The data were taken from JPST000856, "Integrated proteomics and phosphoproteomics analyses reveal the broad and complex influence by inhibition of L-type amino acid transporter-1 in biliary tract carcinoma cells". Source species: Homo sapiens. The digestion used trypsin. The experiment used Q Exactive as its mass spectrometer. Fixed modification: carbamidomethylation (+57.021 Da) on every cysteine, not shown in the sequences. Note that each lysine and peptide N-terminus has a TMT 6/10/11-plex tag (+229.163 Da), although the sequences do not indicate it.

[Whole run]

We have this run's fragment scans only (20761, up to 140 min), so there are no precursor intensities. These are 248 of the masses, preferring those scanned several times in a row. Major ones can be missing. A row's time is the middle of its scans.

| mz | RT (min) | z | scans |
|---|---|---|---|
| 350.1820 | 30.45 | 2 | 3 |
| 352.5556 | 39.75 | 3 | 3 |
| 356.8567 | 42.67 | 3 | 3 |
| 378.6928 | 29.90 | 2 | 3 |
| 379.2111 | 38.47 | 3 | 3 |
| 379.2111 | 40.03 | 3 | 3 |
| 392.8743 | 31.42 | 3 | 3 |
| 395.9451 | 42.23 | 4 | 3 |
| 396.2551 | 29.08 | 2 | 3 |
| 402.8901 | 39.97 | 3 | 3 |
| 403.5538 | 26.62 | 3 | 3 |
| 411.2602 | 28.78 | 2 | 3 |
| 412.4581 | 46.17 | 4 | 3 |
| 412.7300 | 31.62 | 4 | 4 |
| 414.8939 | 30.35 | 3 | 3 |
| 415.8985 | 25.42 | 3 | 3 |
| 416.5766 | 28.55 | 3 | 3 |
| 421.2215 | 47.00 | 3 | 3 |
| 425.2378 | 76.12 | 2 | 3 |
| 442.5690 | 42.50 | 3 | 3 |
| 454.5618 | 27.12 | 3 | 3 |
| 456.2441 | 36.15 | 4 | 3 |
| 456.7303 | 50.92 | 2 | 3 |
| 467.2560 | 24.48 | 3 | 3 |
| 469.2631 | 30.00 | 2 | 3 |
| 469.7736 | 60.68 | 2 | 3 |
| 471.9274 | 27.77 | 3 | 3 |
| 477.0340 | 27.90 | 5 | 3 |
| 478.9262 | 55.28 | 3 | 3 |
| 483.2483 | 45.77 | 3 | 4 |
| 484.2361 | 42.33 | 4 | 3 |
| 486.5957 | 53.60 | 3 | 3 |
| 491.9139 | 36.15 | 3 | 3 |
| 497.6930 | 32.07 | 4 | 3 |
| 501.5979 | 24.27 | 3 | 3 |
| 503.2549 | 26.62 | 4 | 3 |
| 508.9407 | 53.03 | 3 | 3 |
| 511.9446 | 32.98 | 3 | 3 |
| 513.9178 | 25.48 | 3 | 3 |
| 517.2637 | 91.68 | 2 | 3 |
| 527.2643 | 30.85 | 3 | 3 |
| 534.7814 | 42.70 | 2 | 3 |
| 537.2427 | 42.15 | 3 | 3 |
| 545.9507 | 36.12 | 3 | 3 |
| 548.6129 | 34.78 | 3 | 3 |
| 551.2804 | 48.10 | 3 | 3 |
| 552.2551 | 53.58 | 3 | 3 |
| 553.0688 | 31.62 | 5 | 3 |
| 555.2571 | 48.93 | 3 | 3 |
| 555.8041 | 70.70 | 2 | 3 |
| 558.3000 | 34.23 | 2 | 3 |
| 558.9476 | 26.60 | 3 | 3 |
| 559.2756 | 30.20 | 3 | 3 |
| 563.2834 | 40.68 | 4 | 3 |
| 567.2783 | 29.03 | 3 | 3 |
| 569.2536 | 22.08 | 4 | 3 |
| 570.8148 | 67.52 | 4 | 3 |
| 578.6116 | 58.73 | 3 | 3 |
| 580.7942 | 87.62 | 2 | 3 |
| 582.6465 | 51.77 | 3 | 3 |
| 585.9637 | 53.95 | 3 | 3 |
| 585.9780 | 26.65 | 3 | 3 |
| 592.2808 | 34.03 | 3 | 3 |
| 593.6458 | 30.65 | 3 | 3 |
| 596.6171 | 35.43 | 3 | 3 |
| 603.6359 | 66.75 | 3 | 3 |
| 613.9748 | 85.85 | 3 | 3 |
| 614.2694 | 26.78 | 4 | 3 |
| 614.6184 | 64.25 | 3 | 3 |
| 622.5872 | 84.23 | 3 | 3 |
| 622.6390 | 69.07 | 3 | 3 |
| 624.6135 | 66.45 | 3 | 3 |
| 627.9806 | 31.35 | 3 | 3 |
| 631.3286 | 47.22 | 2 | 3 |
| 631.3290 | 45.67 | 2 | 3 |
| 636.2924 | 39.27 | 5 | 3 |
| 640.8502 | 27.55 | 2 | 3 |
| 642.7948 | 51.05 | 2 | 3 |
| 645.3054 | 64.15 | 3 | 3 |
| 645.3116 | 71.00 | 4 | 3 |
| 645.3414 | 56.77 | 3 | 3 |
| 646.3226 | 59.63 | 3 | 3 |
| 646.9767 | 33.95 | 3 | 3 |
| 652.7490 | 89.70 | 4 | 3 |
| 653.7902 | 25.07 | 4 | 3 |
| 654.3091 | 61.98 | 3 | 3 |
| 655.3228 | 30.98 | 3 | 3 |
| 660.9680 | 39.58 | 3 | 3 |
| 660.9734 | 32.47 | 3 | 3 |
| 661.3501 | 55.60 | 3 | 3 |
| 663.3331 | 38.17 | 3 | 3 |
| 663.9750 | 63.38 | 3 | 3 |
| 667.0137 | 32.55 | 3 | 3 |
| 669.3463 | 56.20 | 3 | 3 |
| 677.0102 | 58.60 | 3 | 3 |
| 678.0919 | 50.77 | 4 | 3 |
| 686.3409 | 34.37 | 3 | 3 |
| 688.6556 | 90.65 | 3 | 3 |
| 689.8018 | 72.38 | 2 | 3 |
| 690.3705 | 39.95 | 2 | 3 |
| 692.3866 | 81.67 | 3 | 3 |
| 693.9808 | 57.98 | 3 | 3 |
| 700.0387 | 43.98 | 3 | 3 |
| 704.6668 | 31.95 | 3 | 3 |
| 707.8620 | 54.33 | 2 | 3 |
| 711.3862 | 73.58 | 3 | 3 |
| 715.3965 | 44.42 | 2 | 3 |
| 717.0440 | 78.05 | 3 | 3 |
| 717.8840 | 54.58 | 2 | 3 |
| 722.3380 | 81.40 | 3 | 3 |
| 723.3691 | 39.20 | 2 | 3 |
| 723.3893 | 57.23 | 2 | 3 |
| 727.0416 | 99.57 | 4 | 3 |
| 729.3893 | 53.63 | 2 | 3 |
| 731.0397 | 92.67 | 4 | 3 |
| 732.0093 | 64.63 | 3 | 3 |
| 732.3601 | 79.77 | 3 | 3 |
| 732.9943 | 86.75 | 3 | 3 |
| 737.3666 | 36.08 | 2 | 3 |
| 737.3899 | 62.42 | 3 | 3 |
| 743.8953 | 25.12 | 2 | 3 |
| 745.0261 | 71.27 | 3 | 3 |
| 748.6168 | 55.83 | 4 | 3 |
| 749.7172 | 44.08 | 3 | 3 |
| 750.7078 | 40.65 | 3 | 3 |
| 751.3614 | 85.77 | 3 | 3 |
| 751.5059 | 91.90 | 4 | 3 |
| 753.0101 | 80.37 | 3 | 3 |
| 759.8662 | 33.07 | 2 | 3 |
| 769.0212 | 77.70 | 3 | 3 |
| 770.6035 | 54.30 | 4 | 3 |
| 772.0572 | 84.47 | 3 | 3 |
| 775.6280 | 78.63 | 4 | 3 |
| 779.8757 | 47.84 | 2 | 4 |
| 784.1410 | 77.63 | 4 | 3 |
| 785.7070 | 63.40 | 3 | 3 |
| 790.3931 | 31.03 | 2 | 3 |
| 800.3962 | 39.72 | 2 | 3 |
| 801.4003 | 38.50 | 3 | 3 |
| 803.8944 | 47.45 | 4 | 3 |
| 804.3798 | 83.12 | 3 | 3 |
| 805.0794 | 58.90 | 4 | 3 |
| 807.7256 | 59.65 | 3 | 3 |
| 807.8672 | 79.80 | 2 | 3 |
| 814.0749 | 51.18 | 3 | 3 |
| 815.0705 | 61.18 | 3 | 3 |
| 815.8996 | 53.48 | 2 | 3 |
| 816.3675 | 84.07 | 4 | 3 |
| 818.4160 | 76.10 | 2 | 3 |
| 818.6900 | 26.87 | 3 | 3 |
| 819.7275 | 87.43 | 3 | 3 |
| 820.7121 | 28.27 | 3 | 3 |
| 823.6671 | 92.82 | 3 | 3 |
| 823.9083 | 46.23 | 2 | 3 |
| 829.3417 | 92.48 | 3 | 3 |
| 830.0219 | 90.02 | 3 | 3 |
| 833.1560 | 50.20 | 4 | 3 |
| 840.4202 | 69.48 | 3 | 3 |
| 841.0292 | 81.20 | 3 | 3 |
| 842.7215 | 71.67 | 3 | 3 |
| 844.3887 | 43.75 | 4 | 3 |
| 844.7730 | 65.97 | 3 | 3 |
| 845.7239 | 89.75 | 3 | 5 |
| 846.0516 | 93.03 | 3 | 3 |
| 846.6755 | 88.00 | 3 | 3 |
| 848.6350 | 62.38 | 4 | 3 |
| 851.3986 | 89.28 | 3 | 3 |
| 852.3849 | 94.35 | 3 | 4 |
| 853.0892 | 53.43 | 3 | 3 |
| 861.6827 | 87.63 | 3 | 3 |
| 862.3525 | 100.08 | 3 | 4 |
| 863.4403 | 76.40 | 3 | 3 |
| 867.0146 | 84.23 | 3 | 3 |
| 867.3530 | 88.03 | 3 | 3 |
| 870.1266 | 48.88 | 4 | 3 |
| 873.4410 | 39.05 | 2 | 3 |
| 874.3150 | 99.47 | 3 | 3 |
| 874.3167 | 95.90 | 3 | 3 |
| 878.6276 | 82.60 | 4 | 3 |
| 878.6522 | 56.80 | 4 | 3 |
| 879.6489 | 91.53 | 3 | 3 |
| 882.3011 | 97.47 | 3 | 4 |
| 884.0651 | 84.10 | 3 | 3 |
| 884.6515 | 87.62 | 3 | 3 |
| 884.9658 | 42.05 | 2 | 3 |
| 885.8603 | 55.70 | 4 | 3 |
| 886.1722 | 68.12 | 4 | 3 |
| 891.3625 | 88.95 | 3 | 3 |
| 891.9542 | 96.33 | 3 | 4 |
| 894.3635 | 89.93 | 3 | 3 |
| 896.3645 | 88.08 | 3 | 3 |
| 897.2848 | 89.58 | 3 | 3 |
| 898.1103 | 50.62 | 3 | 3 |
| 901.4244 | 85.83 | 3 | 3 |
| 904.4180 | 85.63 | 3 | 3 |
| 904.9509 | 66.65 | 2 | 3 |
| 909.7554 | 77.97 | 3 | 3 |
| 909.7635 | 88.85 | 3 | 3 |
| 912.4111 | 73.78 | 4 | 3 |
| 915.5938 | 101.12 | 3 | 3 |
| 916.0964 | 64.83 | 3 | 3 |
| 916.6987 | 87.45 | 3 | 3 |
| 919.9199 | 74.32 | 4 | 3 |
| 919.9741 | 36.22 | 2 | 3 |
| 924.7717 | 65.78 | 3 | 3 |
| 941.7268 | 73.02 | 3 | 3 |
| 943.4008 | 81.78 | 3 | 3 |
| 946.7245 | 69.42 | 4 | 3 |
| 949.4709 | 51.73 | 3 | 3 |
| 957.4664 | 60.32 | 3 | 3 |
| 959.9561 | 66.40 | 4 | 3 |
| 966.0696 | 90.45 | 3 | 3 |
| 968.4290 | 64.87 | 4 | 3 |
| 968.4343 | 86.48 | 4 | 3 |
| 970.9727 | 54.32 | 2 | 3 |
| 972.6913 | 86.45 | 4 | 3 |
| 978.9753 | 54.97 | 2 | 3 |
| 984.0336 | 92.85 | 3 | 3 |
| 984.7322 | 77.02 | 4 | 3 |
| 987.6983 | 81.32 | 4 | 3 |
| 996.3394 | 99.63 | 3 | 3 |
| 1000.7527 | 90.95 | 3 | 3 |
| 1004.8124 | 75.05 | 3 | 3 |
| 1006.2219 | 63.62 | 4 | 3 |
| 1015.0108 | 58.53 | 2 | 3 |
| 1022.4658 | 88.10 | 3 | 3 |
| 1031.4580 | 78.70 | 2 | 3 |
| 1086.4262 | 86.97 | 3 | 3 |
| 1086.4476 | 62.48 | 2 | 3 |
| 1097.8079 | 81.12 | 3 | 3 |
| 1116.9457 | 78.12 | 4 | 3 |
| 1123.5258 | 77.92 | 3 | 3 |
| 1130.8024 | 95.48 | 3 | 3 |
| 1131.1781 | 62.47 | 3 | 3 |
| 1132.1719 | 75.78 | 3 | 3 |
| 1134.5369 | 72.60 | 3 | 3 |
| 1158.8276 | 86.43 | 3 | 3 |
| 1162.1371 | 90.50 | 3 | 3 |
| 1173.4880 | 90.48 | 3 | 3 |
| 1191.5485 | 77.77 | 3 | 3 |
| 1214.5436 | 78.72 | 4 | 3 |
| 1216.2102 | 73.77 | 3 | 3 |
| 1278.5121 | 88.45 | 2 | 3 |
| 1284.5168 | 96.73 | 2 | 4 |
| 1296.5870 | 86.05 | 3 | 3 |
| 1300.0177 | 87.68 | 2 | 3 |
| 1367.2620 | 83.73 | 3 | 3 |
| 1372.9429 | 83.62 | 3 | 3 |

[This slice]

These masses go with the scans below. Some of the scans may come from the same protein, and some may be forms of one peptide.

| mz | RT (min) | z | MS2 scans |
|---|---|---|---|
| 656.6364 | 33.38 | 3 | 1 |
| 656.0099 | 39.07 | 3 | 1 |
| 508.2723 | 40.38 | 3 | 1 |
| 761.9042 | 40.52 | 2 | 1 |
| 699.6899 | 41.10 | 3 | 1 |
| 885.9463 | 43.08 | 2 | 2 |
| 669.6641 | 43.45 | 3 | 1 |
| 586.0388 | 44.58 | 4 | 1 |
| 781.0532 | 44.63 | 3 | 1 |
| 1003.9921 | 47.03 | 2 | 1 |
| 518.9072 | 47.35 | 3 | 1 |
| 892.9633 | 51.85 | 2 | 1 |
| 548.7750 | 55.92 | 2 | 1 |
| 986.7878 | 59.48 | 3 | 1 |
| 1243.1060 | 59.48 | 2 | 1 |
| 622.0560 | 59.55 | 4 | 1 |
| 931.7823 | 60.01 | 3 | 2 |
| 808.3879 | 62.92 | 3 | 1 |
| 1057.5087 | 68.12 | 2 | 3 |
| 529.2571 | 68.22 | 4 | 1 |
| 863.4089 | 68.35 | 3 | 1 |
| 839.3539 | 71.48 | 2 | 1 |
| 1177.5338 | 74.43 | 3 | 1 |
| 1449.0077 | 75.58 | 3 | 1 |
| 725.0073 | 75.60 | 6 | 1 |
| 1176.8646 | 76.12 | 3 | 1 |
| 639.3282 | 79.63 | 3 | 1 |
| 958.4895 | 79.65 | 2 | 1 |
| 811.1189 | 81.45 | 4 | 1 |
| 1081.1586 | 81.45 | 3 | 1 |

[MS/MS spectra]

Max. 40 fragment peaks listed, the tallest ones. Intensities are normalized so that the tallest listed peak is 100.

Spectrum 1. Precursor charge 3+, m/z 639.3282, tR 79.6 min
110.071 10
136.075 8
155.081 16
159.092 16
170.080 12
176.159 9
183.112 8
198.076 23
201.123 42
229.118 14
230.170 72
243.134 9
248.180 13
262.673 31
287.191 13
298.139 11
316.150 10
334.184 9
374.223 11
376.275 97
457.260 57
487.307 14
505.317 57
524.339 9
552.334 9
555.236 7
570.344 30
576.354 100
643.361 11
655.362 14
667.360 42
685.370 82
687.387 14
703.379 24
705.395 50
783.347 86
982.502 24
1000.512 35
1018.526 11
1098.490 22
Fragment assignments: 376.275 -> y1; 505.317 -> y2; 576.354 -> y3; 705.395 -> y4; 287.191 -> b1; 374.223 -> b2; 555.236 -> b3; 783.347 -> b5; 1098.490 -> b8; 487.307 -> y2-H2O; 687.387 -> y4-H2O; 457.260 -> b3-H3PO4; 570.344 -> b4-H3PO4; 685.370 -> b5-H3PO4; 1000.512 -> b8-H3PO4; 183.112 -> LS-H2O internal; 201.123 -> LS internal; 229.118 -> LD internal; 243.134 -> LE internal; 298.139 -> DLS-H2O internal; 316.150 -> DLS internal; 230.170 -> cleaved tag
Sequence: GST[Phospho]LDLSDLEAEK [95%]
From: Stearoyl-CoA desaturase (SCD, O00767)

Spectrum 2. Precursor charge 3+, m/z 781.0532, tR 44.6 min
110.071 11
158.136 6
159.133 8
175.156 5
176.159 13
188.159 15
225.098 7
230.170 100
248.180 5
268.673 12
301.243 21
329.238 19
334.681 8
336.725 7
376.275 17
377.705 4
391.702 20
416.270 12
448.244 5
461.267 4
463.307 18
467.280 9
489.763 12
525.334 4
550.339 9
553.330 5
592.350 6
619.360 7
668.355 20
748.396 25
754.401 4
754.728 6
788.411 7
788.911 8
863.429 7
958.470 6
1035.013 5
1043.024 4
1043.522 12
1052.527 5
Fragment assignments: 376.275 -> y1; 463.307 -> y2; 550.339 -> y3; 329.238 -> b1; 416.270 -> b2; 553.330 -> b3; 668.355 -> b4; 334.681 -> b4^2+; 391.702 -> b5^2+; 448.244 -> b6^2+; 619.360 -> y4-H3PO4; 863.429 -> y6-H3PO4; 788.411 -> y12-H3PO4^2+; 489.763 -> b7-H2O^2+; 301.243 -> a1; 525.334 -> a3; 225.098 -> SH internal; 110.071 -> immonium H; 230.170 -> cleaved tag; 788.911 -> y12-H3PO4^2+ iso1
Sequence: VSHDNLTVERDES[Phospho]SSK [85%] / VSHDNLTVERDESS[Phospho]SK [5%] / VSHDNLT[Phospho]VERDESSSK [5%]
From: E3 ubiquitin-protein ligase Midline-1 (MID1, O15344)

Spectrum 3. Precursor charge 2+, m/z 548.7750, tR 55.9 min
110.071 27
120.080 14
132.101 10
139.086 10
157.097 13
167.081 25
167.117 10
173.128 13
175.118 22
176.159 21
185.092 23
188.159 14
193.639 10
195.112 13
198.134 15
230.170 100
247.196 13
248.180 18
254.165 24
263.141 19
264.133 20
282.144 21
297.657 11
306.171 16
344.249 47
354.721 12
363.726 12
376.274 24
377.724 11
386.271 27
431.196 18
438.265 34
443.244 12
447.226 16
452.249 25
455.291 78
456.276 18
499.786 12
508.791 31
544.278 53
Fragment assignments: 132.101 -> y1; 263.141 -> y2; 447.226 -> y4; 544.278 -> y5; 386.271 -> b1; 455.291 -> b2-H3PO4; 499.786 -> parent-H3PO4^2+; 264.133 -> PPS-H2O internal; 282.144 -> PPS internal; 230.170 -> cleaved tag
Sequence: RS[Phospho]PPSML [75%] / RSPPS[Phospho]ML [20%]
From: Histone-lysine N-methyltransferase SETD1B (SETD1B, Q9UPS6)

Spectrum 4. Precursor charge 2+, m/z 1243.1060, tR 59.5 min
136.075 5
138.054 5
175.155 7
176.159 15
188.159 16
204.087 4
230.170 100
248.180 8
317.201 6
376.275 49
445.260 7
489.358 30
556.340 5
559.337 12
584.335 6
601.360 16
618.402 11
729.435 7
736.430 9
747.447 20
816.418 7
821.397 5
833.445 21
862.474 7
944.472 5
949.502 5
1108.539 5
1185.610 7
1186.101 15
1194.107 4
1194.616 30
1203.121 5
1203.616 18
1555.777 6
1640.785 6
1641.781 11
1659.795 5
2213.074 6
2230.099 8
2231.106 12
Fragment assignments: 376.275 -> y1; 489.358 -> y2; 618.402 -> y3; 747.447 -> y4; 862.474 -> y5; 949.502 -> y6; 317.201 -> b1; 445.260 -> b2; 601.360 -> b3; 729.435 -> y4-H2O; 584.335 -> b3-NH3; 833.445 -> b5-H3PO4; 1640.785 -> b14-H3PO4; 1194.107 -> parent-H3PO4^2+; 136.075 -> immonium Y; 230.170 -> cleaved tag; 1641.781 -> b14-H3PO4 iso1
Sequence: SQRYS[Phospho]GAYGASVSDEELK [70%] / SQRYSGAYGAS[Phospho]VSDEELK [25%]
From: MICOS complex subunit MIC19 (CHCHD3, Q9NX63)

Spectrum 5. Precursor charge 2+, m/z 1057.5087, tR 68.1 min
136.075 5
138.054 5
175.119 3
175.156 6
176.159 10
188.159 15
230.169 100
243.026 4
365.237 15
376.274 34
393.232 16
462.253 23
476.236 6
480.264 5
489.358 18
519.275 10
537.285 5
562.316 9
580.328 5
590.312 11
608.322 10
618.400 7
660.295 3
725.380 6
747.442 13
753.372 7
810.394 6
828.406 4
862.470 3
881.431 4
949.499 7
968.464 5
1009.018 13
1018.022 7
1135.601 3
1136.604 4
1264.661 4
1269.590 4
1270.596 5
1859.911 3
Fragment assignments: 376.274 -> y1; 489.358 -> y2; 618.400 -> y3; 747.442 -> y4; 862.470 -> y5; 949.499 -> y6; 1135.601 -> y8; 393.232 -> b1; 462.253 -> b2-H3PO4; 519.275 -> b3-H3PO4; 590.312 -> b4-H3PO4; 753.372 -> b5-H3PO4; 810.394 -> b6-H3PO4; 881.431 -> b7-H3PO4; 968.464 -> b8-H3PO4; 1269.590 -> b11-H3PO4; 365.237 -> a1; 136.075 -> immonium Y; 230.169 -> cleaved tag; 1136.604 -> y8 iso1; 1270.596 -> b11-H3PO4 iso1
Sequence: YS[Phospho]GAYGASVSDEELK [90%] / YSGAYGAS[Phospho]VSDEELK [10%]
From: MICOS complex subunit MIC19 (CHCHD3, Q9NX63)

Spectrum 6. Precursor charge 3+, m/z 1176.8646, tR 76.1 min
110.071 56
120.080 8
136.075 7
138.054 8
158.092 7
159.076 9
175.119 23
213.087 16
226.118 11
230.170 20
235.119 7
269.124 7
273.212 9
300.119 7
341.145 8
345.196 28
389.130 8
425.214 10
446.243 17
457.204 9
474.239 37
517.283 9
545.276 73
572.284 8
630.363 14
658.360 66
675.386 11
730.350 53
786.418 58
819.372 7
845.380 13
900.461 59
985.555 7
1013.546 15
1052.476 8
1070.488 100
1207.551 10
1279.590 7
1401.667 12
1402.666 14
Fragment assignments: 175.119 -> y1; 425.214 -> y3; 572.284 -> y4; 730.350 -> y6; 845.380 -> y7; 1070.488 -> y9; 1207.551 -> y10; 345.196 -> b1; 474.239 -> b2; 545.276 -> b3; 658.360 -> b4; 786.418 -> b5; 900.461 -> b6; 1013.546 -> b7; 1401.667 -> b11; 158.092 -> y1-NH3; 1052.476 -> y9-H2O; 446.243 -> a2; 517.283 -> a3; 630.363 -> a4; 985.555 -> a7; 159.076 -> SA internal; 213.087 -> PD internal; 226.118 -> PQ internal; 235.119 -> HP internal; 300.119 -> PDS internal; 341.145 -> PQD internal; 389.130 -> SADD internal; 110.071 -> immonium H; 120.080 -> immonium F; 136.075 -> immonium Y; 230.170 -> cleaved tag; 1402.666 -> b11 iso1
Sequence: DEALQNISADDLPDSAS[Phospho]QAAHPQDSAFSYR [45%] / DEALQNISADDLPDS[Phospho]ASQAAHPQDSAFSYR [45%] / DEALQNIS[Phospho]ADDLPDSASQAAHPQDSAFSYR [10%]
From: GTPase-activating protein and VPS9 domain-containing protein 1 (GAPVD1, Q14C86)

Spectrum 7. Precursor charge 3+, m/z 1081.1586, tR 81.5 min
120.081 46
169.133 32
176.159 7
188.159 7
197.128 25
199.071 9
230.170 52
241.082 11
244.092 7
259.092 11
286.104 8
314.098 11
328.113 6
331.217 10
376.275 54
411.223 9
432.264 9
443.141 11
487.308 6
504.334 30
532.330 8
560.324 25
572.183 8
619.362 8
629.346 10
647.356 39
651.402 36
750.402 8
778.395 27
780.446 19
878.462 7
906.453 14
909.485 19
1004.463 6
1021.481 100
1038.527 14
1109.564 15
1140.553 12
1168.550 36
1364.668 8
Fragment assignments: 376.275 -> y1; 504.334 -> y2; 651.402 -> y3; 780.446 -> y4; 909.485 -> y5; 1038.527 -> y6; 1109.564 -> y7; 331.217 -> b1; 432.264 -> b2; 560.324 -> b3; 647.356 -> b4; 778.395 -> b5; 906.453 -> b6; 1021.481 -> b7; 1168.550 -> b8; 1364.668 -> b10; 487.308 -> y2-NH3; 629.346 -> b4-H2O; 1004.463 -> b7-NH3; 532.330 -> a3; 619.362 -> a4; 750.402 -> a5; 878.462 -> a6; 1140.553 -> a8; 169.133 -> PV-CO internal; 197.128 -> PV internal; 241.082 -> EE-H2O internal; 244.092 -> QD internal; 259.092 -> EE internal; 411.223 -> PVVD internal; 120.081 -> immonium F; 230.170 -> cleaved tag
Sequence: TTQSMQDFPVVDS[Phospho]EEEAEEEFQK [99%]
From: Tuftelin-interacting protein 11 (TFIP11, Q9UBB9)

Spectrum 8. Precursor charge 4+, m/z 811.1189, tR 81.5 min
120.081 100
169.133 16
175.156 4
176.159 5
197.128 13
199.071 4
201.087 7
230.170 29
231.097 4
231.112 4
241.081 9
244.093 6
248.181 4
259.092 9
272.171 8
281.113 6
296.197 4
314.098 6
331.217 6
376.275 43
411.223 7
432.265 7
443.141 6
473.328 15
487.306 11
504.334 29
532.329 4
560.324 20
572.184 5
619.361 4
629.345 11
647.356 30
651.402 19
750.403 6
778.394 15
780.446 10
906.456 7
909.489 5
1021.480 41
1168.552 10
The same neutral mass as scan 7, at another charge and at about the same time. Recurring here: that scan's b6, b7, b8, y1, y2, y3, y4 and y5.
Fragment assignments: 376.275 -> y1; 504.334 -> y2; 651.402 -> y3; 780.446 -> y4; 909.489 -> y5; 331.217 -> b1; 432.265 -> b2; 560.324 -> b3; 647.356 -> b4; 778.394 -> b5; 906.456 -> b6; 1021.480 -> b7; 1168.552 -> b8; 487.306 -> y2-NH3; 629.345 -> b4-H2O; 532.329 -> a3; 619.361 -> a4; 750.403 -> a5; 169.133 -> PV-CO internal; 197.128 -> PV internal; 201.087 -> EA internal; 231.097 -> EE-CO internal; 241.081 -> EE-H2O internal; 244.093 -> QD internal; 259.092 -> EE internal; 296.197 -> PVV internal; 411.223 -> PVVD internal; 120.081 -> immonium F; 230.170 -> cleaved tag
Sequence: TTQSMQDFPVVDS[Phospho]EEEAEEEFQK [99%]
From: Tuftelin-interacting protein 11 (TFIP11, Q9UBB9)

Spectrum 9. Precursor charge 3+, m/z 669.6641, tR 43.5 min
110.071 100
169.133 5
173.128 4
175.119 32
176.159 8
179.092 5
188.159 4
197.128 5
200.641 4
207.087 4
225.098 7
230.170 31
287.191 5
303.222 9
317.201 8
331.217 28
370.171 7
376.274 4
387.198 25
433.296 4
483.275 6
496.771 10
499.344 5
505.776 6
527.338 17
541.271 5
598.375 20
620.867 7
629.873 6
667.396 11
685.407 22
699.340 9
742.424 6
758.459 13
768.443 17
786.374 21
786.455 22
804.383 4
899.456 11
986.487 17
Fragment assignments: 175.119 -> y1; 387.198 -> y3; 331.217 -> b1; 527.338 -> b3; 598.375 -> b4; 685.407 -> b5; 786.455 -> b6; 505.776 -> b8^2+; 370.171 -> y3-NH3; 541.271 -> y5-H3PO4; 699.340 -> y7-H3PO4; 786.374 -> y8-H3PO4; 899.456 -> y9-H3PO4; 986.487 -> y10-H3PO4; 667.396 -> b5-H2O; 768.443 -> b6-H2O; 496.771 -> b8-H2O^2+; 303.222 -> a1; 499.344 -> a3; 758.459 -> a6; 169.133 -> PV-CO internal; 197.128 -> PV internal; 207.087 -> HS-H2O internal; 225.098 -> HS internal; 110.071 -> immonium H; 230.170 -> cleaved tag
Sequence: TPVASTHSISSAAT[Phospho]PDR [95%]
From: MAP/microtubule affinity-regulating kinase 3 (MARK3, P27448)

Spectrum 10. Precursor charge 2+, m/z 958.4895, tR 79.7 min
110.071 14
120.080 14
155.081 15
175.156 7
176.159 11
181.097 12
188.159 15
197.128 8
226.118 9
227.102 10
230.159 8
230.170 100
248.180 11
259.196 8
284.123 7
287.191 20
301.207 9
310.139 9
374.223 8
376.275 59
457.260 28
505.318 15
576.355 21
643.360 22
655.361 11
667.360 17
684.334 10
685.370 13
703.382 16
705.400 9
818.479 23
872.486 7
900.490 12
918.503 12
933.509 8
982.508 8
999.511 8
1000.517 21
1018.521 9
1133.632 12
The same neutral mass as scan 1, in a different charge state and at about the same time. Shared peaks include that scan's b1, b2, y1, y2, y3 and y4.
Fragment assignments: 376.275 -> y1; 505.318 -> y2; 576.355 -> y3; 705.400 -> y4; 818.479 -> y5; 933.509 -> y6; 1133.632 -> y8; 287.191 -> b1; 374.223 -> b2; 457.260 -> b3-H3PO4; 685.370 -> b5-H3PO4; 1000.517 -> b8-H3PO4; 259.196 -> a1; 230.170 -> cleaved tag
Sequence: GST[Phospho]LDLSDLEAEK [70%] / GSTLDLS[Phospho]DLEAEK [25%]
From: Stearoyl-CoA desaturase (SCD, O00767)

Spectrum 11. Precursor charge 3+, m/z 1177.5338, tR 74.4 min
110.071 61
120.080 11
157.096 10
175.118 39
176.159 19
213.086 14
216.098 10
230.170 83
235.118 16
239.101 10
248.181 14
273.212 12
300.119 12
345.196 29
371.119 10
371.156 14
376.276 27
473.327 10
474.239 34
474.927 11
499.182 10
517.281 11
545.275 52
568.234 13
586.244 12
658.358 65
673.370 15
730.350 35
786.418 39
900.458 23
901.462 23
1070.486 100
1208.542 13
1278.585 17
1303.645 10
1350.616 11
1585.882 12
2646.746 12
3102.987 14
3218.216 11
Fragment assignments: 175.118 -> y1; 730.350 -> y6; 1070.486 -> y9; 1278.585 -> y11; 345.196 -> b1; 474.239 -> b2; 545.275 -> b3; 658.358 -> b4; 786.418 -> b5; 900.458 -> b6; 517.281 -> a3; 213.086 -> PD internal; 216.098 -> SQ internal; 235.118 -> HP internal; 300.119 -> PDS internal; 371.156 -> PDSA internal; 586.244 -> PDSASQ internal; 110.071 -> immonium H; 120.080 -> immonium F; 230.170 -> cleaved tag; 901.462 -> b6 iso1
Sequence: DEALQNIS[Phospho]ADDLPDSASQAAHPQDSAFSYR with an M+2 precursor [65%] / DEALQNISADDLPDSAS[Phospho]QAAHPQDSAFSYR with an M+2 precursor [10%] / DEALQNISADDLPDS[Phospho]ASQAAHPQDSAFSYR with an M+2 precursor [10%]
From: GTPase-activating protein and VPS9 domain-containing protein 1 (GAPVD1, Q14C86)

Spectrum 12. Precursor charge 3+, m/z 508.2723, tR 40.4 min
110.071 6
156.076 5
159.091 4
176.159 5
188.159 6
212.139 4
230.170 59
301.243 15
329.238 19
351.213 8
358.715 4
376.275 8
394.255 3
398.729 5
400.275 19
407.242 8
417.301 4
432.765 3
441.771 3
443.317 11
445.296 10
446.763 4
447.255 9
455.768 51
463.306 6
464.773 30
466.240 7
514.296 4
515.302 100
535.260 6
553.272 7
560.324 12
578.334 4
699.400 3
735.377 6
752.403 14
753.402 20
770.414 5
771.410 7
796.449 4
Fragment assignments: 376.275 -> y1; 329.238 -> b1; 400.275 -> b2; 515.302 -> b3; 445.296 -> y2-H3PO4; 560.324 -> y3-H3PO4; 358.715 -> y4-H3PO4^2+; 407.242 -> y5-H3PO4^2+; 455.768 -> y6-H3PO4^2+; 553.272 -> y7-H2O^2+; 301.243 -> a1; 351.213 -> PPR internal; 466.240 -> DPPR internal; 230.170 -> cleaved tag
Sequence: VADPPRDS[Phospho]K [99%]
From: Neutral amino acid transporter B(0) (SLC1A5, Q15758)

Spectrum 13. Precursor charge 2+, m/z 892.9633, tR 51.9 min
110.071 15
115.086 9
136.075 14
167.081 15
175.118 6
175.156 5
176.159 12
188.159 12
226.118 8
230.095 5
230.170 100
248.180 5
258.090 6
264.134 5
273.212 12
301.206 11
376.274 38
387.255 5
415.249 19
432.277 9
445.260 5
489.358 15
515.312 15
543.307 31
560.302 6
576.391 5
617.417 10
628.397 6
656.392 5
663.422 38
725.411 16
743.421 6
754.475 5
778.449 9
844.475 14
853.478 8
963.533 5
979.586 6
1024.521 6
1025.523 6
Fragment assignments: 376.274 -> y1; 489.358 -> y2; 576.391 -> y3; 663.422 -> y4; 778.449 -> y5; 301.206 -> b1; 415.249 -> b2; 543.307 -> b3; 656.392 -> b4; 743.421 -> b5; 725.411 -> b5-H2O; 1024.521 -> b8-H3PO4; 273.212 -> a1; 387.255 -> a2; 515.312 -> a3; 628.397 -> a4; 230.170 -> cleaved tag; 1025.523 -> b8-H3PO4 iso1
Sequence: ANQISPS[Phospho]N[Deamidated]SSLK [90%]
From: B-cell CLL/lymphoma 9-like protein (BCL9L, Q86UU0)

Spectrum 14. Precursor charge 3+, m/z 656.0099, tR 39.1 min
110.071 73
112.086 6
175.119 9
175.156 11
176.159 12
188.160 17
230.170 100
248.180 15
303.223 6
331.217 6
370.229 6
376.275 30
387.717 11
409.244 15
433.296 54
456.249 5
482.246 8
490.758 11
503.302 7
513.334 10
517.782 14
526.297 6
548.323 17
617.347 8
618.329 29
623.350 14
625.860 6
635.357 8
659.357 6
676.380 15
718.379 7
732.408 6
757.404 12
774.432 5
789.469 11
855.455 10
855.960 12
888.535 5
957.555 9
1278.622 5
Fragment assignments: 376.275 -> y1; 433.296 -> y2; 548.323 -> y3; 676.380 -> y4; 789.469 -> y5; 888.535 -> y6; 331.217 -> b1; 503.302 -> b3; 618.329 -> b4; 774.432 -> b5; 387.717 -> b5^2+; 456.249 -> b6^2+; 659.357 -> y4-NH3; 957.555 -> y7-H3PO4; 625.860 -> y9-H3PO4^2+; 757.404 -> b5-NH3; 490.758 -> b7-H3PO4^2+; 718.379 -> b11-H3PO4^2+; 303.223 -> a1; 623.350 -> parent-H3PO4^3+; 110.071 -> immonium H; 112.086 -> immonium R-NH3; 230.170 -> cleaved tag
Sequence: TTADRHS[Phospho]VIQN[Deamidated]GK [90%]
From: MAP/microtubule affinity-regulating kinase 3 (MARK3, P27448)

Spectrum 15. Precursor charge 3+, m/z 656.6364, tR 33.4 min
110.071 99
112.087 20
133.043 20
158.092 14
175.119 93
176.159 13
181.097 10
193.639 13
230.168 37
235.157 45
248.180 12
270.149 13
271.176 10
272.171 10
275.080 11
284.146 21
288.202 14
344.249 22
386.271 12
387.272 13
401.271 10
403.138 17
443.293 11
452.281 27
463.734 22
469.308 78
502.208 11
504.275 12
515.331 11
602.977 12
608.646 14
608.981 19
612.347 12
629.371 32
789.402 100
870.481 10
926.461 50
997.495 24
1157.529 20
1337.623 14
Fragment assignments: 175.119 -> y1; 288.202 -> y2; 387.272 -> y3; 515.331 -> y4; 629.371 -> y5; 789.402 -> y6; 926.461 -> y7; 463.734 -> y7^2+; 997.495 -> y8; 1157.529 -> y9; 386.271 -> b1; 193.639 -> b1^2+; 284.146 -> b2^2+; 158.092 -> y1-NH3; 271.176 -> y2-NH3; 612.347 -> y5-NH3; 1337.623 -> y11-CH4SO; 469.308 -> b2-H3PO4; 235.157 -> b2-H3PO4^2+; 275.080 -> CN internal; 403.138 -> CNQ internal; 502.208 -> CNQV internal; 110.071 -> immonium H; 112.087 -> immonium R-NH3; 133.043 -> immonium C(cam); 230.168 -> cleaved tag
Sequence: RT[Phospho]PM[Oxidation]CAHCNQVIR [99%]
From: PDZ and LIM domain protein 5 (PDLIM5, Q96HC4)

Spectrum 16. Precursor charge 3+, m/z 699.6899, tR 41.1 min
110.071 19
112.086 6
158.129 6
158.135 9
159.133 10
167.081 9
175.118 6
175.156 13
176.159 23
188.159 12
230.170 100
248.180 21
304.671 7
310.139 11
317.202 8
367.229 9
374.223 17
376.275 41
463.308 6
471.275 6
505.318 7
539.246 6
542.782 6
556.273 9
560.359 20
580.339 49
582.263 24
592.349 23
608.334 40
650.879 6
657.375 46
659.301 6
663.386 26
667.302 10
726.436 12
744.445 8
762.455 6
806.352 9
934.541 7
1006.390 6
Fragment assignments: 376.275 -> y1; 505.318 -> y2; 592.349 -> y3; 663.386 -> y4; 762.455 -> y5; 934.541 -> y7; 367.229 -> b1; 582.263 -> b8^2+; 744.445 -> y5-H2O; 806.352 -> b4-NH3; 659.301 -> b10-H2O^2+; 110.071 -> immonium H; 112.086 -> immonium R-NH3; 230.170 -> cleaved tag
Sequence: HY[Phospho]RGPAGDATVASEK [99%]
From: Neutral amino acid transporter B(0) (SLC1A5, Q15758)

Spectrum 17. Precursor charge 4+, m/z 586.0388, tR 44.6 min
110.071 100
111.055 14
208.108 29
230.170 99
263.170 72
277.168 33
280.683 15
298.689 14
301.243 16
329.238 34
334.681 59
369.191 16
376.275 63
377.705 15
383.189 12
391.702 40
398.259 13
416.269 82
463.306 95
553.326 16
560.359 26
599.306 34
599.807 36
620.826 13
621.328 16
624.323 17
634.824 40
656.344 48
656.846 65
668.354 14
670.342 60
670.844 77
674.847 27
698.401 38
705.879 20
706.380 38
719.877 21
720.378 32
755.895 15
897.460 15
Same neutral mass as scan 2, in a different charge state and at about the same time. A modification may sit on another residue here, which would move the fragments between the two sites. The peaks in common include that scan's b1, b2, b3, b4, b4^2+, b5^2+, y1 and y2.
Fragment assignments: 376.275 -> y1; 463.306 -> y2; 329.238 -> b1; 416.269 -> b2; 553.326 -> b3; 277.168 -> b3^2+; 668.354 -> b4; 334.681 -> b4^2+; 391.702 -> b5^2+; 624.323 -> y9-H3PO4^2+; 674.847 -> y10-H3PO4^2+; 398.259 -> b2-H2O; 383.189 -> b5-NH3^2+; 301.243 -> a1; 110.071 -> immonium H; 230.170 -> cleaved tag
Sequence: VSHDNLTVERDESS[Phospho]SK [50%] / VSHDNLTVERDES[Phospho]SSK [40%] / VSHDNLT[Phospho]VERDESSSK [5%]
From: E3 ubiquitin-protein ligase Midline-1 (MID1, O15344)

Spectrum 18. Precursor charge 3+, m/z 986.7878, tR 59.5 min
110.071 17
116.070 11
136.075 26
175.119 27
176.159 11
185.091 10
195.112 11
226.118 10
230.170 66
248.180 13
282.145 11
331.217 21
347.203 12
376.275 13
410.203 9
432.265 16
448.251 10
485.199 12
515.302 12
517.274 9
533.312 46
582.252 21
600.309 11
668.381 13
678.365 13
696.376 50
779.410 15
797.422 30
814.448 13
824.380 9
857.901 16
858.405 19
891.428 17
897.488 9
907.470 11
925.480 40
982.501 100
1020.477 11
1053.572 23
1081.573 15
Fragment assignments: 175.119 -> y1; 347.203 -> y3; 448.251 -> y4; 331.217 -> b1; 432.265 -> b2; 533.312 -> b3; 696.376 -> b4; 797.422 -> b5; 925.480 -> b6; 982.501 -> b7; 1081.573 -> b8; 517.274 -> y5-H3PO4; 515.302 -> b3-H2O; 678.365 -> b4-H2O; 779.410 -> b5-H2O; 907.470 -> b6-H2O; 668.381 -> a4; 897.488 -> a6; 1053.572 -> a8; 185.091 -> PS internal; 195.112 -> PP internal; 282.145 -> PPS internal; 410.203 -> PPSQ internal; 485.199 -> PSQGD internal; 582.252 -> PPSQGD internal; 136.075 -> immonium Y; 230.170 -> cleaved tag
Sequence: TTTYTQGVPPSQGDLEYQM[Oxidation]S[Phospho]TTAR with an M+1 precursor [75%] / TTTYTQGVPPSQGDLEYQM[Oxidation]ST[Phospho]TAR with an M+1 precursor [10%] / TTTYTQGVPPSQGDLEY[Phospho]QM[Oxidation]STTAR with an M+1 precursor [5%] / TTTYTQGVPPS[Phospho]QGDLEYQM[Oxidation]STTAR with an M+1 precursor [5%]
From: Junction plakoglobin (JUP, P14923)

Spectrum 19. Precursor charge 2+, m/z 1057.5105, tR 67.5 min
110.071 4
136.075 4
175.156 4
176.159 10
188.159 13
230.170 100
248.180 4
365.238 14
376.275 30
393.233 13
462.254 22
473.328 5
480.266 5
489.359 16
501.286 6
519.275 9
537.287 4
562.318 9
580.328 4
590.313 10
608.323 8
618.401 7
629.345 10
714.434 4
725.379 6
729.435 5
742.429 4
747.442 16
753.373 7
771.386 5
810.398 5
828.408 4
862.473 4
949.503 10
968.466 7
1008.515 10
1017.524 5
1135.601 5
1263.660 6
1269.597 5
The same precursor as scan 5. Shared peaks include scan 5's b1, y1, y2, y3, y4, y5, y6 and y8.
Fragment assignments: 376.275 -> y1; 489.359 -> y2; 618.401 -> y3; 747.442 -> y4; 862.473 -> y5; 949.503 -> y6; 1135.601 -> y8; 1263.660 -> y10; 393.233 -> b1; 729.435 -> y4-H2O; 462.254 -> b2-H3PO4; 519.275 -> b3-H3PO4; 590.313 -> b4-H3PO4; 753.373 -> b5-H3PO4; 810.398 -> b6-H3PO4; 968.466 -> b8-H3PO4; 1269.597 -> b11-H3PO4; 365.238 -> a1; 1008.515 -> parent-H3PO4^2+; 136.075 -> immonium Y; 230.170 -> cleaved tag
Sequence: YS[Phospho]GAYGASVSDEELK [65%] / YSGAYGAS[Phospho]VSDEELK [35%]
From: MICOS complex subunit MIC19 (CHCHD3, Q9NX63)

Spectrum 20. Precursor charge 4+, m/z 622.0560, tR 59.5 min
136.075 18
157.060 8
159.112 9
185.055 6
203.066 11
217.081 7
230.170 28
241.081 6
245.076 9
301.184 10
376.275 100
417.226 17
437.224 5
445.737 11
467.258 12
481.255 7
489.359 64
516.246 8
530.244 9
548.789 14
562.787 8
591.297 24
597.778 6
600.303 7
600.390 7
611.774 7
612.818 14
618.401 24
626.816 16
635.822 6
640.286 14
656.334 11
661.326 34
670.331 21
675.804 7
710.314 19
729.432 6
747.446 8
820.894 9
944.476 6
Compared with scan 5, this peptide measures about 371.19 Da heavier. Shared peaks include that scan's y1, y2, y3 and y4.
Fragment assignments: 376.275 -> y1; 489.359 -> y2; 618.401 -> y3; 747.446 -> y4; 301.184 -> b3^2+; 530.244 -> b7^2+; 611.774 -> b8^2+; 640.286 -> b9^2+; 675.804 -> b10^2+; 600.390 -> y3-H2O; 729.432 -> y4-H2O; 417.226 -> b5-H3PO4^2+; 445.737 -> b6-H3PO4^2+; 481.255 -> b7-H3PO4^2+; 562.787 -> b8-H3PO4^2+; 591.297 -> b9-H3PO4^2+; 626.816 -> b10-H3PO4^2+; 670.331 -> b11-H3PO4^2+; 710.314 -> b11-H2O^2+; 820.894 -> b14-H3PO4^2+; 185.055 -> SD-H2O internal; 203.066 -> SD internal; 217.081 -> DE-CO internal; 245.076 -> DE internal; 136.075 -> immonium Y; 230.170 -> cleaved tag
Sequence: SQRYS[Phospho]GAYGASVSDEELK [90%] / S[Phospho]QRYSGAYGASVSDEELK [10%]
From: MICOS complex subunit MIC19 (CHCHD3, Q9NX63)

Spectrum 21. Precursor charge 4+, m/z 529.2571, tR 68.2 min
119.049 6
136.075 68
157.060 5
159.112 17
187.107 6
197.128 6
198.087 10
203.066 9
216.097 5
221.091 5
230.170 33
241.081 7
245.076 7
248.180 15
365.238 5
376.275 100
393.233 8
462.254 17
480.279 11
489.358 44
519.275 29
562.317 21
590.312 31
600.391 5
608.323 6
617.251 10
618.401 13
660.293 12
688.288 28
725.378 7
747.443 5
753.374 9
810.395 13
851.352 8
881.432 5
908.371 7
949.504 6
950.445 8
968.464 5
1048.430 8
The same neutral mass as scan 5, at another charge and at about the same time. Shared peaks include scan 5's b1, y1, y2, y3, y4 and y6.
Fragment assignments: 376.275 -> y1; 489.358 -> y2; 618.401 -> y3; 747.443 -> y4; 949.504 -> y6; 393.233 -> b1; 617.251 -> b3; 688.288 -> b4; 851.352 -> b5; 908.371 -> b6; 600.391 -> y3-H2O; 462.254 -> b2-H3PO4; 519.275 -> b3-H3PO4; 590.312 -> b4-H3PO4; 753.374 -> b5-H3PO4; 810.395 -> b6-H3PO4; 881.432 -> b7-H3PO4; 968.464 -> b8-H3PO4; 1048.430 -> b8-H2O; 365.238 -> a1; 660.293 -> a4; 159.112 -> SV-CO internal; 187.107 -> SV internal; 198.087 -> GAS-H2O internal; 203.066 -> SD internal; 216.097 -> GAS internal; 221.091 -> YG internal; 245.076 -> DE internal; 136.075 -> immonium Y; 230.170 -> cleaved tag
Sequence: YS[Phospho]GAYGASVSDEELK [99%]
From: MICOS complex subunit MIC19 (CHCHD3, Q9NX63)

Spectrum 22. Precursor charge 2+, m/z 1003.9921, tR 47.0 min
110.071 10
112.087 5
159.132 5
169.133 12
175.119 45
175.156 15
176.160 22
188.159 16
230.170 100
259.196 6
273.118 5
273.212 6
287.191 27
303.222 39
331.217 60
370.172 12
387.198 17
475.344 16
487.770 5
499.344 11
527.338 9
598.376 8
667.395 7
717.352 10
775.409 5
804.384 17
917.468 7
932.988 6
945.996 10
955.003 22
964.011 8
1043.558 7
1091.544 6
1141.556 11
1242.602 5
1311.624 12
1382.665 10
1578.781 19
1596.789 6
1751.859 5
The same neutral mass as scan 9, at another charge, but 4 min later. A modification may sit on another residue here, which would move the fragments between the two sites. Shared peaks include that scan's b1, b3, b4, y1 and y3.
Fragment assignments: 175.119 -> y1; 387.198 -> y3; 717.352 -> y7; 804.384 -> y8; 917.468 -> y9; 1141.556 -> y11; 1242.602 -> y12; 331.217 -> b1; 527.338 -> b3; 598.376 -> b4; 273.118 -> y2-NH3; 370.172 -> y3-NH3; 1311.624 -> y13-H3PO4; 1382.665 -> y14-H3PO4; 1578.781 -> y16-H3PO4; 667.395 -> b5-H3PO4; 303.222 -> a1; 499.344 -> a3; 955.003 -> parent-H3PO4^2+; 110.071 -> immonium H; 112.087 -> immonium R-NH3; 230.170 -> cleaved tag
Sequence: TPVAS[Phospho]THSISSAATPDR [95%]
From: MAP/microtubule affinity-regulating kinase 3 (MARK3, P27448)

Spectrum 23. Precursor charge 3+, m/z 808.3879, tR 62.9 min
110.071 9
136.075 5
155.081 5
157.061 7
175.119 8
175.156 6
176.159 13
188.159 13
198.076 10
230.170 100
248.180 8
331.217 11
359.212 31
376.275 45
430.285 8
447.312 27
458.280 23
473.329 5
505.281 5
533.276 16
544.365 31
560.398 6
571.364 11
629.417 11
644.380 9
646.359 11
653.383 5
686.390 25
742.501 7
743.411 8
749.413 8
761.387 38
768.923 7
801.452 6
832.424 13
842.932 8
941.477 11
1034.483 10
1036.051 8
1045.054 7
Fragment assignments: 376.275 -> y1; 447.312 -> y2; 560.398 -> y3; 533.276 -> b3; 646.359 -> b4; 761.387 -> b5; 832.424 -> b6; 1034.483 -> b8; 430.285 -> y2-NH3; 629.417 -> y4-H3PO4; 742.501 -> y5-H3PO4; 505.281 -> a3; 230.170 -> cleaved tag
Sequence: SSELDASDSSSSSNLS[Phospho]LAK [90%]
From: MAP/microtubule affinity-regulating kinase 3 (MARK3, P27448)

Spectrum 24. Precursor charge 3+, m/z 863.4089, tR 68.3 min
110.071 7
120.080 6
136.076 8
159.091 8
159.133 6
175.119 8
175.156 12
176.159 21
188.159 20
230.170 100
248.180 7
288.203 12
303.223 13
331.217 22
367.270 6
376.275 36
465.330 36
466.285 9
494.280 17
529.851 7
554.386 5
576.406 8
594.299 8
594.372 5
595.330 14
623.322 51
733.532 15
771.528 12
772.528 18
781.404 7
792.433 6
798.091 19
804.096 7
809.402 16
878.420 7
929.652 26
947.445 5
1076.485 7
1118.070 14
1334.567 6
Fragment assignments: 376.275 -> y1; 733.532 -> y2; 367.270 -> y2^2+; 929.652 -> y4; 465.330 -> y4^2+; 529.851 -> y5^2+; 594.372 -> y6^2+; 331.217 -> b1; 494.280 -> b2; 623.322 -> b3; 809.402 -> b4; 878.420 -> b5-H3PO4; 303.223 -> a1; 466.285 -> a2; 595.330 -> a3; 781.404 -> a4; 554.386 -> PVK internal; 136.076 -> immonium Y; 159.091 -> immonium W; 230.170 -> cleaved tag
Sequence: TYEWS[Phospho]S[Phospho]EEEEPVKK [99%]
From: Atlastin-1 (ATL1, Q8WXF7)

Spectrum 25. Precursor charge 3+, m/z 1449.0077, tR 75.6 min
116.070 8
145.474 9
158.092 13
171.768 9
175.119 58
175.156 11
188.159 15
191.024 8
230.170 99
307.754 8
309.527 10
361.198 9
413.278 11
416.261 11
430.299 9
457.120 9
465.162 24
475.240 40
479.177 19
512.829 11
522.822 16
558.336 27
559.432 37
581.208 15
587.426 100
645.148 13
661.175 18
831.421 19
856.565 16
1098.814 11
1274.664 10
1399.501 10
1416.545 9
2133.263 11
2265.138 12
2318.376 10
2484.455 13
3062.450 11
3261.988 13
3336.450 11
Fragment assignments: 175.119 -> y1; 416.261 -> y3; 558.336 -> y5; 522.822 -> y7^2+; 587.426 -> b1; 856.565 -> b4; 512.829 -> b6^2+; 158.092 -> y1-NH3; 559.432 -> a1; 230.170 -> cleaved tag
Sequence: KPATPAEDDEDDDIDLFGS[Phospho]DNEEEDKEAAQLR [55%] / KPAT[Phospho]PAEDDEDDDIDLFGSDNEEEDKEAAQLR [5%]
From: Elongation factor 1-delta (EEF1D, P29692), if the peptide is right

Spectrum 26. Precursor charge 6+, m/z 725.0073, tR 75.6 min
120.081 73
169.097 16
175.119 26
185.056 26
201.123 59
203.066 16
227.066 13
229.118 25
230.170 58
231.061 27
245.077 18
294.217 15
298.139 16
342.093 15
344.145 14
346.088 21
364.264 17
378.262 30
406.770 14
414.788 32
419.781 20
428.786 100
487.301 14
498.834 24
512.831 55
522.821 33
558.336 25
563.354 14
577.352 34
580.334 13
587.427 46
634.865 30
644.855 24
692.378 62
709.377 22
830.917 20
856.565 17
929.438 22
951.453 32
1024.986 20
Fragment assignments: 175.119 -> y1; 487.301 -> y4; 558.336 -> y5; 522.821 -> y7^2+; 580.334 -> y8^2+; 644.855 -> y9^2+; 709.377 -> y10^2+; 830.917 -> y12^2+; 587.427 -> b1; 294.217 -> b1^2+; 378.262 -> b3^2+; 856.565 -> b4; 428.786 -> b4^2+; 512.831 -> b6^2+; 577.352 -> b7^2+; 634.865 -> b8^2+; 692.378 -> b9^2+; 929.438 -> b13^2+; 951.453 -> y15-H3PO4^2+; 1024.986 -> y16-H3PO4^2+; 419.781 -> b4-H2O^2+; 169.097 -> PA internal; 201.123 -> DI-CO internal; 203.066 -> DD-CO internal; 227.066 -> ED-H2O internal; 229.118 -> DI internal; 231.061 -> DD internal; 245.077 -> ED internal; 298.139 -> PAE internal; 344.145 -> DDI internal; 346.088 -> DDD internal; 120.081 -> immonium F; 230.170 -> cleaved tag
Sequence: KPATPAEDDEDDDIDLFGS[Phospho]DNEEEDKEAAQLR [99%]
From: Elongation factor 1-delta (EEF1D, P29692)

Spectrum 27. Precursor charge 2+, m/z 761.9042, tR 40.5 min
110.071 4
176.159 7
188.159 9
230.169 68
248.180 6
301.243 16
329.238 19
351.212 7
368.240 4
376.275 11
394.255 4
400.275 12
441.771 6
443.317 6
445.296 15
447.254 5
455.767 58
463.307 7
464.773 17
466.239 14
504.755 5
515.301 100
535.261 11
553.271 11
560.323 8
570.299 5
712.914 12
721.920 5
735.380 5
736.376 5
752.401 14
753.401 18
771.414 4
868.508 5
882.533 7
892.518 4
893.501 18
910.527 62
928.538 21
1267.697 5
The same neutral mass as scan 12, at another charge and at about the same time. Shared peaks include scan 12's b1, b2, b3 and y1.
Fragment assignments: 376.275 -> y1; 504.755 -> y6^2+; 329.238 -> b1; 400.275 -> b2; 515.301 -> b3; 445.296 -> y2-H3PO4; 560.323 -> y3-H3PO4; 910.527 -> y6-H3PO4; 455.767 -> y6-H3PO4^2+; 301.243 -> a1; 712.914 -> parent-H3PO4^2+; 351.212 -> PPR internal; 466.239 -> DPPR internal; 230.169 -> cleaved tag
Sequence: VADPPRDS[Phospho]K [99%]
From: Neutral amino acid transporter B(0) (SLC1A5, Q15758)

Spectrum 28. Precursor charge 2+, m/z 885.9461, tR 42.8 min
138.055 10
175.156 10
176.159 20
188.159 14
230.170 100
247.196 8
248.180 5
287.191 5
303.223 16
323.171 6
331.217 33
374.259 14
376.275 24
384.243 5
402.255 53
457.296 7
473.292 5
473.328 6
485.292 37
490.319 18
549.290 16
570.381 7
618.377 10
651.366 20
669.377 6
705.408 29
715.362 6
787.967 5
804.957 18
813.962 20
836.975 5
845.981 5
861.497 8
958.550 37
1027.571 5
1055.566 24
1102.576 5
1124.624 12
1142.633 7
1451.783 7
Fragment assignments: 376.275 -> y1; 490.319 -> y2; 618.377 -> y3; 705.408 -> y4; 861.497 -> y6; 958.550 -> y7; 331.217 -> b1; 402.255 -> b2; 549.290 -> b3; 473.292 -> y2-NH3; 1027.571 -> y8-H3PO4; 1124.624 -> y9-H3PO4; 384.243 -> b2-H2O; 485.292 -> b3-CH4SO; 715.362 -> b5-H3PO4; 303.223 -> a1; 374.259 -> a2; 230.170 -> cleaved tag
Sequence: TAM[Oxidation]PS[Phospho]PGVSQNK [99%]
From: B-cell CLL/lymphoma 9-like protein (BCL9L, Q86UU0)

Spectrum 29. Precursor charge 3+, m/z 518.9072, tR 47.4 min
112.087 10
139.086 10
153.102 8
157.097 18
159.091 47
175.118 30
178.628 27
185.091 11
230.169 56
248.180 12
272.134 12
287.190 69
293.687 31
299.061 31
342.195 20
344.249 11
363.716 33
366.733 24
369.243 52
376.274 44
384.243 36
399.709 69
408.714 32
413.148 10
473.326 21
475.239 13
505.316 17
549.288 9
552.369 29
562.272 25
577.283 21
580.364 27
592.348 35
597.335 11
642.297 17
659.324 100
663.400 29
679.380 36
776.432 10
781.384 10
Fragment assignments: 175.118 -> y1; 475.239 -> y3; 562.272 -> y4; 659.324 -> y5; 272.134 -> y2-NH3; 642.297 -> y5-NH3; 597.335 -> b3-NH3; 342.195 -> b4-H3PO4^2+; 399.709 -> b5-H3PO4^2+; 112.087 -> immonium R-NH3; 159.091 -> immonium W; 230.169 -> cleaved tag
Sequence: RPMS[Phospho]DPSWNR [98%]
From: GTPase-activating protein and VPS9 domain-containing protein 1 (GAPVD1, Q14C86)

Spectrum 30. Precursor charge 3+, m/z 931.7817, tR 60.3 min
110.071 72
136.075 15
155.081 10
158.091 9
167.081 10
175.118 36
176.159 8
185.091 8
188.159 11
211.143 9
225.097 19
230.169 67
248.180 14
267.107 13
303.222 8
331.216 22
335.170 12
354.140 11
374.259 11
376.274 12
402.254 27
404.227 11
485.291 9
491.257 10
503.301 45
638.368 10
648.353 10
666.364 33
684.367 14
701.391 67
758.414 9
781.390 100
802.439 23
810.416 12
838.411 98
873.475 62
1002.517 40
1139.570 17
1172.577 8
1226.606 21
Fragment assignments: 175.118 -> y1; 404.227 -> y3; 491.257 -> y4; 701.391 -> y6; 802.439 -> y7; 873.475 -> y8; 1002.517 -> y9; 1139.570 -> y10; 1226.606 -> y11; 331.216 -> b1; 402.254 -> b2; 503.301 -> b3; 666.364 -> b4; 781.390 -> b5; 838.411 -> b6; 158.091 -> y1-NH3; 684.367 -> y6-NH3; 485.291 -> b3-H2O; 648.353 -> b4-H2O; 1172.577 -> b10-H3PO4; 303.222 -> a1; 374.259 -> a2; 638.368 -> a4; 810.416 -> a6; 155.081 -> GP internal; 167.081 -> PS-H2O internal; 185.091 -> PS internal; 211.143 -> PL internal; 225.097 -> SH internal; 267.107 -> HE internal; 354.140 -> SHE internal; 110.071 -> immonium H; 136.075 -> immonium Y; 230.169 -> cleaved tag
Sequence: TATYN[Deamidated]GPPAS[Phospho]PSLSHEATPLSQTR [90%]
From: MAP/microtubule affinity-regulating kinase 3 (MARK3, P27448)

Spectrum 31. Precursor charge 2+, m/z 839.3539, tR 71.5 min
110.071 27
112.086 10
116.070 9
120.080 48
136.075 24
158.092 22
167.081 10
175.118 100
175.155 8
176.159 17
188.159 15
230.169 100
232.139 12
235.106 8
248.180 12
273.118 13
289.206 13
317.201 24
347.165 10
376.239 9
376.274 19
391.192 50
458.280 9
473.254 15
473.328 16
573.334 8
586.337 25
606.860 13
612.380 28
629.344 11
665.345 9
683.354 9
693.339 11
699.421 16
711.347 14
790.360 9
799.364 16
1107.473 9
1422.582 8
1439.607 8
Fragment assignments: 175.118 -> y1; 391.192 -> y3; 1107.473 -> y9; 317.201 -> b1; 158.092 -> y1-NH3; 273.118 -> y2-NH3; 473.254 -> b3-H3PO4; 693.339 -> b5-H3PO4; 289.206 -> a1; 376.239 -> a2; 790.360 -> parent-H3PO4^2+; 235.106 -> FS internal; 112.086 -> immonium R-NH3; 120.080 -> immonium F; 136.075 -> immonium Y; 230.169 -> cleaved tag
Sequence: SSS[Phospho]GYFSFDTDR [65%] / SS[Phospho]SGYFSFDTDR [20%]
From: Bcl-2-like protein 11 (BCL2L11, O43521)

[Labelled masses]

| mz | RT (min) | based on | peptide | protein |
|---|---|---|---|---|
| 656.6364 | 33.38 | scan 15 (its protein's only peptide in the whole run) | RT[Phospho]PM[Oxidation]CAHCNQVIR | PDLIM5 (rests on one peptide) |
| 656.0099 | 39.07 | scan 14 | TTADRHS[Phospho]VIQN[Deamidated]GK | MARK3 |
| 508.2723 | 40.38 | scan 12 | VADPPRDS[Phospho]K | SLC1A5 |
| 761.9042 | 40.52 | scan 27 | VADPPRDS[Phospho]K | SLC1A5 |
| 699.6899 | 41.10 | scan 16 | HY[Phospho]RGPAGDATVASEK | SLC1A5 |
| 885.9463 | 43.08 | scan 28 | TAM[Oxidation]PS[Phospho]PGVSQNK | BCL9L |
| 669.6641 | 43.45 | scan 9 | TPVASTHSISSAAT[Phospho]PDR | MARK3 |
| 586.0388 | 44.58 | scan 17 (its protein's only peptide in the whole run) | VSHDNLTVERDESS[Phospho]SK (site uncertain) | MID1 (rests on one peptide) |
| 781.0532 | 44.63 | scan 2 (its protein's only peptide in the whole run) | VSHDNLTVERDES[Phospho]SSK (site uncertain) | MID1 (rests on one peptide) |
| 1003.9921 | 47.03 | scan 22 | TPVAS[Phospho]THSISSAATPDR | MARK3 |
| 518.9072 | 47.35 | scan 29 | RPMS[Phospho]DPSWNR | GAPVD1 |
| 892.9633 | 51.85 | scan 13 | ANQISPS[Phospho]N[Deamidated]SSLK | BCL9L |
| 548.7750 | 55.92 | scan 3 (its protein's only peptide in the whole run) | RS[Phospho]PPSML (site uncertain) | SETD1B (rests on one peptide) |
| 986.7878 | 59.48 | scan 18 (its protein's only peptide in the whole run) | TTTYTQGVPPSQGDLEYQM[Oxidation]S[Phospho]TTAR with an M+1 precursor (site uncertain) | JUP (rests on one peptide) |
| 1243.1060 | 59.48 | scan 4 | SQRYS[Phospho]GAYGASVSDEELK (site uncertain) | CHCHD3 |
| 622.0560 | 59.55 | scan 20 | SQRYS[Phospho]GAYGASVSDEELK (site uncertain) | CHCHD3 |
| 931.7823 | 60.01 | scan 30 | TATYN[Deamidated]GPPAS[Phospho]PSLSHEATPLSQTR | MARK3 |
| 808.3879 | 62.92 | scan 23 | SSELDASDSSSSSNLS[Phospho]LAK | MARK3 |
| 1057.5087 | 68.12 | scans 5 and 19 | YS[Phospho]GAYGASVSDEELK (site uncertain) | CHCHD3 |
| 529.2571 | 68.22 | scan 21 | YS[Phospho]GAYGASVSDEELK | CHCHD3 |
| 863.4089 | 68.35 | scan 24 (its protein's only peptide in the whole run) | TYEWS[Phospho]S[Phospho]EEEEPVKK | ATL1 (rests on one peptide) |
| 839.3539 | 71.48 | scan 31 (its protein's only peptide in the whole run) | SSS[Phospho]GYFSFDTDR (site uncertain) | BCL2L11 (rests on one peptide) |
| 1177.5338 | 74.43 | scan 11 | DEALQNIS[Phospho]ADDLPDSASQAAHPQDSAFSYR with an M+2 precursor (site uncertain) | GAPVD1 |
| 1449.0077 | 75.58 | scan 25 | KPATPAEDDEDDDIDLFGS[Phospho]DNEEEDKEAAQLR (uncertain) | EEF1D, if the peptide is right |
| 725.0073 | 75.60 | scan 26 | KPATPAEDDEDDDIDLFGS[Phospho]DNEEEDKEAAQLR | EEF1D |
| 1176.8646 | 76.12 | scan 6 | DEALQNISADDLPDSAS[Phospho]QAAHPQDSAFSYR (site uncertain) | GAPVD1 |
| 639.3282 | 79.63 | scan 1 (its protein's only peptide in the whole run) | GST[Phospho]LDLSDLEAEK | SCD (rests on one peptide) |
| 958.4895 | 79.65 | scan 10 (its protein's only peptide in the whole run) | GST[Phospho]LDLSDLEAEK (site uncertain) | SCD (rests on one peptide) |
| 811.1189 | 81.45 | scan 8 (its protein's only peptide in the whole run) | TTQSMQDFPVVDS[Phospho]EEEAEEEFQK | TFIP11 (rests on one peptide) |
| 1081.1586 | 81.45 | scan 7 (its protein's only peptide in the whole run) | TTQSMQDFPVVDS[Phospho]EEEAEEEFQK | TFIP11 (rests on one peptide) |

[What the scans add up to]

- Scans 4, 5, 19, 20 and 21: 2 peptides of MICOS complex subunit MIC19 (CHCHD3, Q9NX63). These scans cover residues 46-63 of its 227 residues.
- Scans 6, 11 and 29: 2 peptides of GTPase-activating protein and VPS9 domain-containing protein 1 (GAPVD1, Q14C86). These scans cover residues 911-920 and 1089-1118 of its 1478 residues.
- Scans 9, 14, 22, 23 and 30: 4 peptides of MAP/microtubule affinity-regulating kinase 3 (MARK3, P27448). These scans cover residues 368-386, 514-526, 536-552 and 574-597 of its 753 residues.
- Scans 12, 16 and 27: 2 peptides of Neutral amino acid transporter B(0) (SLC1A5, Q15758). These scans cover residues 2-10 and 523-537 of its 541 residues.
- Scans 13 and 28: 2 peptides of B-cell CLL/lymphoma 9-like protein (BCL9L, Q86UU0). These scans cover residues 84-95 and 1013-1024 of its 1499 residues.